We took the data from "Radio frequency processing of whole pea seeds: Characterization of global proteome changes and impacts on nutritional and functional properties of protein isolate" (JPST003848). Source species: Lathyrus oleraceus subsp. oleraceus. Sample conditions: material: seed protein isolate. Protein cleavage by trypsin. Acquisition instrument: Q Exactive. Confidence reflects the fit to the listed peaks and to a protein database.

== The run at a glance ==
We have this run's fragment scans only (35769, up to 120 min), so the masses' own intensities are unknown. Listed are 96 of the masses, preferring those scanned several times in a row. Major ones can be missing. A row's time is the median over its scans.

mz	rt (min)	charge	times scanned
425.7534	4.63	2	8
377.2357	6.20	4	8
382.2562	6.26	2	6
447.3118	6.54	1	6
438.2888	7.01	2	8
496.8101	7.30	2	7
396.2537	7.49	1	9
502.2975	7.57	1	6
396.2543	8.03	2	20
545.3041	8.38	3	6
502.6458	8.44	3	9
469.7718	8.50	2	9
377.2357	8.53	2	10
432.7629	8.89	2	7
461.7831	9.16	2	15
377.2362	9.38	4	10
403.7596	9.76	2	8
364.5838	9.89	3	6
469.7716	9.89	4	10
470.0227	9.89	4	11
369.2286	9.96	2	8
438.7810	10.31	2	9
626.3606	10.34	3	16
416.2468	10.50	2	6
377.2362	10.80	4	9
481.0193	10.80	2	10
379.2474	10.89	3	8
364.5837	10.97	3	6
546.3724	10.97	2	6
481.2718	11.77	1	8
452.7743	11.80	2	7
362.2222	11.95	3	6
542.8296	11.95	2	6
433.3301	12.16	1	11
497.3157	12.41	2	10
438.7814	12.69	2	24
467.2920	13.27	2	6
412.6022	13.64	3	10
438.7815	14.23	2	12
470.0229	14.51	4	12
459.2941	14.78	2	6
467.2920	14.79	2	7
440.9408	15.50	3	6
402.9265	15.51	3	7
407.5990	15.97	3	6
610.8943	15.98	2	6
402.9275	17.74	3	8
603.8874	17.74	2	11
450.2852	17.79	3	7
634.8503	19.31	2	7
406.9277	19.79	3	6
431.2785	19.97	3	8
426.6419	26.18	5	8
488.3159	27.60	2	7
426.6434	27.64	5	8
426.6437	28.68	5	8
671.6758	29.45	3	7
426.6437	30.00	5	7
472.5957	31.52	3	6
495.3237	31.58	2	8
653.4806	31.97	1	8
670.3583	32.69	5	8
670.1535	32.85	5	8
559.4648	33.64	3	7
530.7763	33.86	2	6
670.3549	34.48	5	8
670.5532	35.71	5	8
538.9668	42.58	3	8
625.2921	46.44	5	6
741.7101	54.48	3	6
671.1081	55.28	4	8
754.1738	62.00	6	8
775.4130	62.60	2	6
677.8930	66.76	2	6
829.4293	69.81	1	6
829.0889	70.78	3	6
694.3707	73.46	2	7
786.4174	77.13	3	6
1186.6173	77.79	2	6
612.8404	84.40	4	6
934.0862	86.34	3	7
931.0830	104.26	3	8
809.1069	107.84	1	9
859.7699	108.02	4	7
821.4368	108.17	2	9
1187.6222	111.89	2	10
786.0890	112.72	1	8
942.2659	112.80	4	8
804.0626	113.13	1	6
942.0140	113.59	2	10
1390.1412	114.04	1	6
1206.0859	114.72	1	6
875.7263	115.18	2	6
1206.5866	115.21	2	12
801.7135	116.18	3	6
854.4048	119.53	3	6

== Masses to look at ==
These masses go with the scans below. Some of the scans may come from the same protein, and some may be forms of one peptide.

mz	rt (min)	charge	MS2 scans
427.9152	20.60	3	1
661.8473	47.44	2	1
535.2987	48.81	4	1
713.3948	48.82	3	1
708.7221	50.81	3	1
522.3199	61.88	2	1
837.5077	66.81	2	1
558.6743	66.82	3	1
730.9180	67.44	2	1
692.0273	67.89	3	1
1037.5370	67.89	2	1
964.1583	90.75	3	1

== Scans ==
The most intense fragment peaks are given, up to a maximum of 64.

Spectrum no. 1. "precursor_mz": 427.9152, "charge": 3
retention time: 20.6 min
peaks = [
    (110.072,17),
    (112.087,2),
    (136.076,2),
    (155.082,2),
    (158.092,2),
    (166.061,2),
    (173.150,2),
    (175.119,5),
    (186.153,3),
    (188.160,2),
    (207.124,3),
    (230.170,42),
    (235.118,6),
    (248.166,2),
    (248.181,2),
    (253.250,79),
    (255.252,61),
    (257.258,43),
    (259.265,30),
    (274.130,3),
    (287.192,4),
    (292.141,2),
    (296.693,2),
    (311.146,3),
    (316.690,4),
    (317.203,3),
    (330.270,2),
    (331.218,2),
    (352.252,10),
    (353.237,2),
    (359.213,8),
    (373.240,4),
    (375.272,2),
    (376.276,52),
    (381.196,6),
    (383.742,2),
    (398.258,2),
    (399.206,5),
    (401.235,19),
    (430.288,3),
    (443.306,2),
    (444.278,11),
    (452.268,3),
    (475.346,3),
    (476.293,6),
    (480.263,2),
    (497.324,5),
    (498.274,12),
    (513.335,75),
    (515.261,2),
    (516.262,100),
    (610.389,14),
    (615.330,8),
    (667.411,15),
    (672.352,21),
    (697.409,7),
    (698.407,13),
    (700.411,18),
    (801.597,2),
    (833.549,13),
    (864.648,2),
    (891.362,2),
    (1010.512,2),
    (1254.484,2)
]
Putative peptide: [TMT6plex]-GNDVGPHK[TMT6plex]
Est. probability: 0.99
Not ruled out: -
Labelled peaks: y1 +K[TMT6plex] 376.276, y2 +H 513.335, y3 +P 610.389, y4 +G 667.411, y5++ +V 383.742, y7++ +ND 498.274, b1 +[TMT6plex]-G 287.192, b2 +N 401.235, b3 +D 516.262, b4 +V 615.330, b5 +G 672.352, a2 373.240, int. GP 155.082, int. PH-CO 207.124, int. PH 235.118, int. GPH 292.141, immonium H 110.072, whole tag 230.170

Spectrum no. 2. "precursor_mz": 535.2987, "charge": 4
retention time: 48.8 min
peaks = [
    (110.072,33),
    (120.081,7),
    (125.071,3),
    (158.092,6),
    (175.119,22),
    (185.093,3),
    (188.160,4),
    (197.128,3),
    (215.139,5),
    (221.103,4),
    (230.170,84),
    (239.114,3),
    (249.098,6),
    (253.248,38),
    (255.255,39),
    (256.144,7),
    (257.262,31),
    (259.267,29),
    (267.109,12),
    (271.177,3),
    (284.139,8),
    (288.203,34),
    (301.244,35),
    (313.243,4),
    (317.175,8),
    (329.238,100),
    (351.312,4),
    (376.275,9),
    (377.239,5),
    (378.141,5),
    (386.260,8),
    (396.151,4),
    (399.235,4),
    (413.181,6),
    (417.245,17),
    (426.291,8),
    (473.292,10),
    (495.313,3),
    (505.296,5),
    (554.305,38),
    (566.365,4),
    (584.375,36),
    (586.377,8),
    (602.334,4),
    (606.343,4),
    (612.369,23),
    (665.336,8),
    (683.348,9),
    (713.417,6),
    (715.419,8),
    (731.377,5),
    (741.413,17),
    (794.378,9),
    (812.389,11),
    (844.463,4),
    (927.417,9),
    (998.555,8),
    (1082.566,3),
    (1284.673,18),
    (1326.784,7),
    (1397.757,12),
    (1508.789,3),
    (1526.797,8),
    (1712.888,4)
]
Putative peptide: [TMT6plex]-VPWEIK[TMT6plex]DEEHEIR
Est. probability: 0.99
Not ruled out: -
Labelled peaks: y1 +R 175.119, y2 +I 288.203, y3 +E 417.245, y4 +H 554.305, y5 +E 683.348, y6 +E 812.389, y7 +D 927.417, y8 +K[TMT6plex] 1284.673, y9 +I 1397.757, y10 +E 1526.797, y11 +W 1712.888, b1 +[TMT6plex]-V 329.238, b2 +P 426.291, b3 +W 612.369, b4 +E 741.413, b7 +IK[TMT6plex]D 1326.784, y1-NH3 158.092, y2-NH3 271.177, y3-H2O 399.235, y5-H2O 665.336, y6-H2O 794.378, y10-H2O 1508.789, a1 301.244, a3 584.375, a4 713.417, int. EH-CO 239.114, int. EH-H2O 249.098, int. PW-CO 256.144, int. EH 267.109, int. PW 284.139, int. EEH-H2O 378.141, int. EEH 396.151, int. PWE 413.181, int. K[TMT6plex]D 473.292, int. IK[TMT6plex]D 586.377, int. K[TMT6plex]DE 602.334, int. EIK[TMT6plex]D 715.419, int. K[TMT6plex]DEE 731.377, int. PWEIK[TMT6plex]D 998.555, immonium H 110.072, whole tag 230.170

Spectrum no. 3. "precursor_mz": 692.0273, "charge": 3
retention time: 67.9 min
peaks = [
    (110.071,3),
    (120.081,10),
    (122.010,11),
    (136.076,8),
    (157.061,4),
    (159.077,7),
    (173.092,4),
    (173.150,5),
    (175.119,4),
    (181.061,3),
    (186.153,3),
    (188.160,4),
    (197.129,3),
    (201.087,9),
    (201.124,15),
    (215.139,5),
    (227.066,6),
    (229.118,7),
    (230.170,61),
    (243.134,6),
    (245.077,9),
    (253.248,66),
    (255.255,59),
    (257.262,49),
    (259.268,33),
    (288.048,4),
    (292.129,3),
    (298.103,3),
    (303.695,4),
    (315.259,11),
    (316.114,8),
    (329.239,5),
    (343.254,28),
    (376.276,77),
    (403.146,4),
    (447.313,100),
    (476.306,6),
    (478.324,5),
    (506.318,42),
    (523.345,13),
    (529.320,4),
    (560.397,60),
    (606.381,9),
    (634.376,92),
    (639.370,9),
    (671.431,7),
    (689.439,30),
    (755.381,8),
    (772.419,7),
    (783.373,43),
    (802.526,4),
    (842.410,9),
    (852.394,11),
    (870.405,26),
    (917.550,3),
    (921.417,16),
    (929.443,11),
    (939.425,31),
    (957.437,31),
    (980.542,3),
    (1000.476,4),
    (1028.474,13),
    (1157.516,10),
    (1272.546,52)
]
Putative peptide: [+229.1629]-LYQC[+45.9877]SSAEDLELAK[+229.1629]
Est. probability: 0.90
Not ruled out: -
Labelled peaks: y1 +K[+229.1629] 376.276, y2 +A 447.313, y3 +L 560.397, y4 +E 689.439, y5 +L 802.526, y6 +D 917.550, b1 +[+229.1629]-L 343.254, b2 +Y 506.318, b3 +Q 634.376, b4 +C[+45.9877] 783.373, b5 +S 870.405, b6 +S 957.437, b7 +A 1028.474, b8 +E 1157.516, b9 +D 1272.546, y4-H2O 671.431, b5-H2O 852.394, b6-H2O 939.425, a1 315.259, a2 478.324, a3 606.381, a4 755.381, a5 842.410, a6 929.443, a7 1000.476, int. SA 159.077, int. AE-CO 173.092, int. AE 201.087, int. DL-CO 201.124, int. LE-CO 215.139, int. ED-H2O 227.066, int. DL 229.118, int. LE 243.134, int. ED 245.077, int. YQ 292.129, int. AED-H2O 298.103, int. AED 316.114, int. SAED 403.146, immonium Y 136.076, whole tag 230.170

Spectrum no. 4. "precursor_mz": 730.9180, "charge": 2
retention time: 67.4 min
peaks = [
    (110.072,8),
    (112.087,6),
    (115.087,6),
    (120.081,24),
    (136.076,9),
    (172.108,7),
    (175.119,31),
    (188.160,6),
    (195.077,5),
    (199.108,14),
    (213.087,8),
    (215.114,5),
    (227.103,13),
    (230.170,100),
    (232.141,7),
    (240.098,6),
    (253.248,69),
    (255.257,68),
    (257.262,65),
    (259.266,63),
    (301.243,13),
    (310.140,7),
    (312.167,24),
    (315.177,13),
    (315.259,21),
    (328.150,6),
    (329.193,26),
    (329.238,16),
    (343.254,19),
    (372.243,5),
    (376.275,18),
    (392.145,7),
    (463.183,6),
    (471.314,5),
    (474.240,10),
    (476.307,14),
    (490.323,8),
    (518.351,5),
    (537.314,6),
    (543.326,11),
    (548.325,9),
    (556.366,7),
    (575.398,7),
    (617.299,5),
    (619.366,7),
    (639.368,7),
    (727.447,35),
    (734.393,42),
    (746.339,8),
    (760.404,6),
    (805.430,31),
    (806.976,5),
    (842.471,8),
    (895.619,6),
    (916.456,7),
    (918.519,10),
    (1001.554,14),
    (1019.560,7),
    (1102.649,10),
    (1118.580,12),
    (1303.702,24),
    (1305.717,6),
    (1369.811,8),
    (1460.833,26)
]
Putative peptide: [TMT6plex]-IFEDAITIPGR
Est. probability: 0.99
Not ruled out: -
Labelled peaks: y1 +R 175.119, y2 +G 232.141, y3 +P 329.193, y5 +TI 543.326, y7 +AI 727.447, y8 +D 842.471, y10 +FE 1118.580, b1 +[TMT6plex]-I 343.254, b2 +F 490.323, b3 +E 619.366, b4 +D 734.393, b5 +A 805.430, b6 +I 918.519, b7 +T 1019.560, y2-NH3 215.114, y3-NH3 312.167, b7-H2O 1001.554, a1 315.259, precursor 1460.833, int. FED 392.145, int. FEDA 463.183, immonium R-NH3 112.087, immonium F 120.081, whole tag 230.170

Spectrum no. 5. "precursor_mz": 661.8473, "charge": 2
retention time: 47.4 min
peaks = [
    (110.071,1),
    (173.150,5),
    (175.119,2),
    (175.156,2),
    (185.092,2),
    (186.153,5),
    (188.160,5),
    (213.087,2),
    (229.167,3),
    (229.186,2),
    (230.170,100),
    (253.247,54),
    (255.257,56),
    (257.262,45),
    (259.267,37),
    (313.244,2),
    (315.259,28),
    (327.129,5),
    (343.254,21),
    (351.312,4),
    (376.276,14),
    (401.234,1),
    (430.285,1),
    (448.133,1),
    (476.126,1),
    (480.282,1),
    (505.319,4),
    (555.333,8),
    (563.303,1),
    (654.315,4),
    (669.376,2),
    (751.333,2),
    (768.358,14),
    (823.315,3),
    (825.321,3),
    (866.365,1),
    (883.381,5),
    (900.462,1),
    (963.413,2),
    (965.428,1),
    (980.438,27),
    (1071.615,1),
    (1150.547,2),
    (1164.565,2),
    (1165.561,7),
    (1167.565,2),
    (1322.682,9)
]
Putative peptide: [+229.1629]-LPDNC[+45.9877]EK[+229.1629]
Est. probability: 0.90
Not ruled out: -
Labelled peaks: y1 +K[+229.1629] 376.276, y2 +E 505.319, y3 +C[+45.9877] 654.315, y4 +N 768.358, y5 +D 883.381, y6 +P 980.438, b1 +[+229.1629]-L 343.254, b3 +PD 555.333, b4 +N 669.376, y4-NH3 751.333, y5-NH3 866.365, y6-NH3 963.413, a1 315.259, precursor 1322.682, int. PDN 327.129, int. PDNC[+45.9877] 476.126, whole tag 230.170

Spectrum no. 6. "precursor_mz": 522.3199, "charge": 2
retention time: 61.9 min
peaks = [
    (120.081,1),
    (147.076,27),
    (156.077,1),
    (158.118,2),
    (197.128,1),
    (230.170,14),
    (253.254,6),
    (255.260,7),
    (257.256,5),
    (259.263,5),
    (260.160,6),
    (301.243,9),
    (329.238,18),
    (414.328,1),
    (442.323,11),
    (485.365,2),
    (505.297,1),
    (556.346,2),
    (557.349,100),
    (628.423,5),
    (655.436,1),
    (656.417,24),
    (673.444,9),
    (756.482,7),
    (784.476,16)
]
Putative peptide: [TMT6plex]-VIDVQIQ
Est. probability: 0.99
Not ruled out: -
Labelled peaks: y1 +Q 147.076, y2 +I 260.160, b1 +[TMT6plex]-V 329.238, b2 +I 442.323, b3 +D 557.349, b4 +V 656.417, b5 +Q 784.476, a1 301.243, a2 414.328, a4 628.423, a5 756.482, whole tag 230.170

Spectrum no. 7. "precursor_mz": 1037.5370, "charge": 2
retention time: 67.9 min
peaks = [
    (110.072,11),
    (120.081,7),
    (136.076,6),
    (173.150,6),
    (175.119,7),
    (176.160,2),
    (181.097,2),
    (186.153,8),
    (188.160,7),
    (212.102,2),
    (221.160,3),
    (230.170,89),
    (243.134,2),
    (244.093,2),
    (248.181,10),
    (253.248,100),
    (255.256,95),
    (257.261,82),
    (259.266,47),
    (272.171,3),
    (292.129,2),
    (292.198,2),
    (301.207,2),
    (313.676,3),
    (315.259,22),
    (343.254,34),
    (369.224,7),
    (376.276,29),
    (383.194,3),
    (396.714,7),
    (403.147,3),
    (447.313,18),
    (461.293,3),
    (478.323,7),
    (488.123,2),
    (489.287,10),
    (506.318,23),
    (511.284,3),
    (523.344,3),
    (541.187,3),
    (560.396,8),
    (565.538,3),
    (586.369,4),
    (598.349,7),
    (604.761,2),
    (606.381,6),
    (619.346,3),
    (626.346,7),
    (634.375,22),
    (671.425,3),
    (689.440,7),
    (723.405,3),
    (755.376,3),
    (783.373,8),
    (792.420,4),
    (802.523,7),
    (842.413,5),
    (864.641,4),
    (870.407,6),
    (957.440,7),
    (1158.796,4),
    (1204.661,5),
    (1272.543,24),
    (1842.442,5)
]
Same neutral mass as scan 3, in a different charge state and at about the same time. Shared peaks include that scan's b5, b6, b9, y1, y2, y3, y4 and y5.
Putative peptide: [+229.1629]-LYQC[+45.9877]SSAEDLELAK[+229.1629]
Est. probability: 0.90
Not ruled out: -
Labelled peaks: y1 +K[+229.1629] 376.276, y2 +A 447.313, y3 +L 560.396, y4 +E 689.440, y5 +L 802.523, y9 1204.661, b1 +[+229.1629]-L 343.254, b2 +Y 506.318, b3 +Q 634.375, b4 +C[+45.9877] 783.373, b5 +S 870.407, b6 +S 957.440, b9 +AED 1272.543, y4-H2O 671.425, a1 315.259, a2 478.323, a3 606.381, a4 755.376, a5 842.413, int. SAED 403.147, immonium Y 136.076, whole tag 230.170

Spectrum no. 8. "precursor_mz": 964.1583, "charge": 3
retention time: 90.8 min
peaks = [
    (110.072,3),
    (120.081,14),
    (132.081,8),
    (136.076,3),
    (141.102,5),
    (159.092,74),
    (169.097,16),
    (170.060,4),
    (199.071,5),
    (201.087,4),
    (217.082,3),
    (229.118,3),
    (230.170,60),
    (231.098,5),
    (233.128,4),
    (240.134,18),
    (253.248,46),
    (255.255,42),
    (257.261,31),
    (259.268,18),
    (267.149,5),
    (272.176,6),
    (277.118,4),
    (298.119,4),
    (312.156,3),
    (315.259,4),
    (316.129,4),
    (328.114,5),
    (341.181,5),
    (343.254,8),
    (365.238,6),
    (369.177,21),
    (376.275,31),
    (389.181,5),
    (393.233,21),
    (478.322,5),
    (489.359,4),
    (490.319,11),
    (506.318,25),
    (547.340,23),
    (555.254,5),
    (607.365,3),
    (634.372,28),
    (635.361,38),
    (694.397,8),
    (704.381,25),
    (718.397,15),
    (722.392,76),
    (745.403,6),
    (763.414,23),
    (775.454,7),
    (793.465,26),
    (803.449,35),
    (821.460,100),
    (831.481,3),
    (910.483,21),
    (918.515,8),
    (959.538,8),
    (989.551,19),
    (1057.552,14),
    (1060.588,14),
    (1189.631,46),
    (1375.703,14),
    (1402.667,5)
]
Putative peptide: [TMT6plex]-YIESVPAAEWLDTEFFESGNK[TMT6plex]
Est. probability: 0.99
Not ruled out: -
Labelled peaks: y1 +K[TMT6plex] 376.275, y2 +N 490.319, y3 +G 547.340, y4 +S 634.372, y5 +E 763.414, y6 +F 910.483, y7 +F 1057.552, y10 +DTE 1402.667, b1 +[TMT6plex]-Y 393.233, b2 +I 506.318, b3 +E 635.361, b4 +S 722.392, b5 +V 821.460, b6 +P 918.515, b7 +A 989.551, b8 +A 1060.588, b9 +E 1189.631, b10 +W 1375.703, y5-H2O 745.403, b4-H2O 704.381, b5-H2O 803.449, a1 365.238, a2 478.322, a3 607.365, a4 694.397, a5 793.465, int. PA-CO 141.102, int. PA 169.097, int. ES-H2O 199.071, int. AE 201.087, int. ES 217.082, int. LD 229.118, int. TE 231.098, int. PAA 240.134, int. EF 277.118, int. EW-H2O 298.119, int. EW 316.129, int. PAAE 369.177, int. PAAEW 555.254, immonium F 120.081, immonium Y 136.076, immonium W 159.092, whole tag 230.170

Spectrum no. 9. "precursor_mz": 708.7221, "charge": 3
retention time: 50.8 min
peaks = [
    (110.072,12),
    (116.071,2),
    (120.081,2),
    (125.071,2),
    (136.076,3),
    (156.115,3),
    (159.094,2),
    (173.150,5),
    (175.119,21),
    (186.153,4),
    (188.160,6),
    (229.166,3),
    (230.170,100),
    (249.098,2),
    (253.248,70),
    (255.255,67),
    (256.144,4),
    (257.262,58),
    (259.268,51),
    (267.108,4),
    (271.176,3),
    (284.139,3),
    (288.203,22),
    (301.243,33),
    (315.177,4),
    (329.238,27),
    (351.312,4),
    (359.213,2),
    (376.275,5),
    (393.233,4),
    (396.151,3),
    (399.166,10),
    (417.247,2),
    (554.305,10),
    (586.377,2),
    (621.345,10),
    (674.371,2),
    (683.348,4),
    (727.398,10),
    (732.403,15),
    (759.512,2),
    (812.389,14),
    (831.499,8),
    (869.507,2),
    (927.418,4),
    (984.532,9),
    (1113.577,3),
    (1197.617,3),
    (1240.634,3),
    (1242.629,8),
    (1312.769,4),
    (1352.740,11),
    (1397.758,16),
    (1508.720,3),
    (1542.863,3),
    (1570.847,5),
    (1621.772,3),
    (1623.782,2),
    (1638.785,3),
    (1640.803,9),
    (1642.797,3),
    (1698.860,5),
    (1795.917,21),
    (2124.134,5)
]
Putative peptide: [TMT6plex]-VPWDIK[TMT6plex]DEEHEIR
Est. probability: 0.99
Not ruled out: -
Labelled peaks: y1 +R 175.119, y2 +I 288.203, y3 +E 417.247, y4 +H 554.305, y5 +E 683.348, y6 +E 812.389, y7 +D 927.418, y9 +IK[TMT6plex] 1397.758, y11 +WD 1698.860, y12 +P 1795.917, b1 +[TMT6plex]-V 329.238, b4 +PWD 727.398, b7 +IK[TMT6plex]D 1312.769, b9 +EE 1570.847, y2-NH3 271.176, a1 301.243, a9 1542.863, int. EEH 396.151, int. PWD 399.166, int. DIK[TMT6plex] 586.377, int. PWDIK[TMT6plex] 869.507, int. PWDIK[TMT6plex]D 984.532, immonium H 110.072, immonium W 159.094, whole tag 230.170

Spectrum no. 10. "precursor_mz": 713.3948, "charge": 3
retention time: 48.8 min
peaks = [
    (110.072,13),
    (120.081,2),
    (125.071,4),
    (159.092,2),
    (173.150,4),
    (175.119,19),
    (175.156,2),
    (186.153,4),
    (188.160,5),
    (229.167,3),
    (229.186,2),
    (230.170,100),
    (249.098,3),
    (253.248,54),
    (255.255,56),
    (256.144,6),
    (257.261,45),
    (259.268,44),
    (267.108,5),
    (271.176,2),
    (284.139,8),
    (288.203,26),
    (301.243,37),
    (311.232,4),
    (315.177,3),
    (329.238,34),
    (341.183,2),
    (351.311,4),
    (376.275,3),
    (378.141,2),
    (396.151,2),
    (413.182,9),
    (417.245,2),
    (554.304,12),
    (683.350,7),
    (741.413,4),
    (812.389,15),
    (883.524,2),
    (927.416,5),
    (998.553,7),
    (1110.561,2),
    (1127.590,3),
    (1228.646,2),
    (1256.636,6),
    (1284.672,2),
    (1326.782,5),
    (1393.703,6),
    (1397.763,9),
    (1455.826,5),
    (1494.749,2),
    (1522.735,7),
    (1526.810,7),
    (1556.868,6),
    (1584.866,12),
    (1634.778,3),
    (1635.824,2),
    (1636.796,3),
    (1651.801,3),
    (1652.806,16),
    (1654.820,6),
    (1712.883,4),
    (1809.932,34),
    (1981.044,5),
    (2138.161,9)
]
The same neutral mass as scan 2, at another charge and at about the same time. The peaks in common include scan 2's y4, y5, y6, y7, y8, y9, y10 and y11.
Putative peptide: [TMT6plex]-VPWEIK[TMT6plex]DEEHEIR
Est. probability: 0.99
Not ruled out: -
Labelled peaks: y1 +R 175.119, y2 +I 288.203, y3 +E 417.245, y4 +H 554.304, y5 +E 683.350, y6 +E 812.389, y7 +D 927.416, y8 +K[TMT6plex] 1284.672, y9 +I 1397.763, y10 +E 1526.810, y11 +W 1712.883, y12 +P 1809.932, b1 +[TMT6plex]-V 329.238, b4 +PWE 741.413, b7 +IK[TMT6plex]D 1326.782, b8 +E 1455.826, b9 +E 1584.866, y2-NH3 271.176, a1 301.243, a9 1556.868, precursor 2138.161, int. EEH-H2O 378.141, int. EEH 396.151, int. PWE 413.182, int. PWEIK[TMT6plex] 883.524, int. PWEIK[TMT6plex]D 998.553, immonium H 110.072, immonium W 159.092, whole tag 230.170

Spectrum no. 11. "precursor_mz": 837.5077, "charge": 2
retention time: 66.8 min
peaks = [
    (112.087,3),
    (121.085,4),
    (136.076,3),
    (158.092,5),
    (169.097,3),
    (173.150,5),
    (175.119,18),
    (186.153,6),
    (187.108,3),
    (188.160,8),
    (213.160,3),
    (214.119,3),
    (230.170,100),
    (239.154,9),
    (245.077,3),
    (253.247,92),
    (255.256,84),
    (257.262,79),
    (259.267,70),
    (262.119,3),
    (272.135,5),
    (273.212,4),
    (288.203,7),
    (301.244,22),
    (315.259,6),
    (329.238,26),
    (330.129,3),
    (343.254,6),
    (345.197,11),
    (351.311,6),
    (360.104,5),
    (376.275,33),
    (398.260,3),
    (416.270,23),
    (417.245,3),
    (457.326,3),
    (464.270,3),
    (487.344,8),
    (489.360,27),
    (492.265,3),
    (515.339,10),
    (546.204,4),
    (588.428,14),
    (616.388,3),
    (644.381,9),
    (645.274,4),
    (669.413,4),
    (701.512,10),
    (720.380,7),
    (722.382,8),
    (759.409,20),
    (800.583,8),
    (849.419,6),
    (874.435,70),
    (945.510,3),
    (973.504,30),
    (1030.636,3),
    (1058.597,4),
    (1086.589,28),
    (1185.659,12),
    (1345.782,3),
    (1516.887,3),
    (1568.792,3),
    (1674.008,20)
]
Putative peptide: [TMT6plex]-VSVEDDVLVIK[TMT6plex]
Est. probability: 0.99
Not ruled out: -
Labelled peaks: y1 +K[TMT6plex] 376.275, y2 +I 489.360, y3 +V 588.428, y4 +L 701.512, y5 +V 800.583, y7 +DD 1030.636, y10 +SVE 1345.782, b1 +[TMT6plex]-V 329.238, b2 +S 416.270, b3 +V 515.339, b4 +E 644.381, b5 +D 759.409, b6 +D 874.435, b7 +V 973.504, b8 +L 1086.589, b9 +V 1185.659, b2-H2O 398.260, a1 301.244, a3 487.344, a4 616.388, a7 945.510, a8 1058.597, precursor 1674.008, int. DDV 330.129, int. EDD 360.104, whole tag 230.170

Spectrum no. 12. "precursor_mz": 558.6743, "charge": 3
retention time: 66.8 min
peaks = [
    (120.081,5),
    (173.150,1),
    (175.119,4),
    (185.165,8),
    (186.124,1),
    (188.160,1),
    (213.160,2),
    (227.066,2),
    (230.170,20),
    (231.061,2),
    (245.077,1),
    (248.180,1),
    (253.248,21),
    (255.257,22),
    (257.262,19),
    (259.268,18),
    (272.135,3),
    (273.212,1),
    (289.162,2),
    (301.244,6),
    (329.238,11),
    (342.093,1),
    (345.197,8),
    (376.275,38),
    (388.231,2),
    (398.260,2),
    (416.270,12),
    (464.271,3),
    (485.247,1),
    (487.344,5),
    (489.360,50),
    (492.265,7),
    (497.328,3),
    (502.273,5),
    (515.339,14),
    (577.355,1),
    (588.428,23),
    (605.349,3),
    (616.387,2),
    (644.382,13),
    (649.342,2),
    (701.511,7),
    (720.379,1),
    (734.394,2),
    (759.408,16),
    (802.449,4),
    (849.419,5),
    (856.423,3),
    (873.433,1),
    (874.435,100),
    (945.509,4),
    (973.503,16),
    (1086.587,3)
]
Same neutral mass as scan 11, in a different charge state and at about the same time. The peaks in common include that scan's b5, b6, b7, b8, y1, y2, y3 and y4.
Putative peptide: [TMT6plex]-VSVEDDVLVIK[TMT6plex]
Est. probability: 0.99
Not ruled out: -
Labelled peaks: y1 +K[TMT6plex] 376.275, y2 +I 489.360, y3 +V 588.428, y4 +L 701.511, b1 +[TMT6plex]-V 329.238, b2 +S 416.270, b3 +V 515.339, b4 +E 644.382, b5 +D 759.408, b6 +D 874.435, b7 +V 973.503, b8 +L 1086.587, b2-H2O 398.260, b3-H2O 497.328, b6-H2O 856.423, a1 301.244, a3 487.344, a4 616.387, a7 945.509, int. VL-CO 185.165, int. VL 213.160, int. ED-H2O 227.066, int. DD 231.061, int. ED 245.077, whole tag 230.170

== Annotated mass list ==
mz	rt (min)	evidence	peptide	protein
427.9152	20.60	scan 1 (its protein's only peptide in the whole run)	[TMT6plex]-GNDVGPHK[TMT6plex]	Homogentisate 1,2-dioxygenase (A0A9D4XK84) (rests on one peptide)
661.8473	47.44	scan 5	[+229.1629]-LPDNC[+45.9877]EK[+229.1629]	HSP21
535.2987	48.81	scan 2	[TMT6plex]-VPWEIK[TMT6plex]DEEHEIR	HSP21
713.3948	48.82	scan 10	[TMT6plex]-VPWEIK[TMT6plex]DEEHEIR	HSP21
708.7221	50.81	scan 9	[TMT6plex]-VPWDIK[TMT6plex]DEEHEIR	a variant or close relative of HSP21
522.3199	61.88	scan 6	[TMT6plex]-VIDVQIQ	HSP21
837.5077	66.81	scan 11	[TMT6plex]-VSVEDDVLVIK[TMT6plex]	HSP21
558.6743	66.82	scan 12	[TMT6plex]-VSVEDDVLVIK[TMT6plex]	HSP21
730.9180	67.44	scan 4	[TMT6plex]-IFEDAITIPGR	HSP21
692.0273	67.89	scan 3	[+229.1629]-LYQC[+45.9877]SSAEDLELAK[+229.1629]	(S)-hydroxynitrile lyase (A0A9D4XFZ5)
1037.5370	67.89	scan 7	[+229.1629]-LYQC[+45.9877]SSAEDLELAK[+229.1629]	(S)-hydroxynitrile lyase (A0A9D4XFZ5)
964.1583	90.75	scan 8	[TMT6plex]-YIESVPAAEWLDTEFFESGNK[TMT6plex]	(S)-hydroxynitrile lyase (A0A9D4XFZ5)

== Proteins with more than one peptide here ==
- Scans 2, 4, 5, 6, 9, 10, 11 and 12: 6 peptides of Small heat shock protein, chloroplastic (HSP21, P09886) or of its close relatives.
- Scans 3, 7 and 8: 2 peptides of (S)-hydroxynitrile lyase (KIW84_042723, A0A9D4XFZ5). These scans cover residues 127-147 and 161-174 of its 262 residues.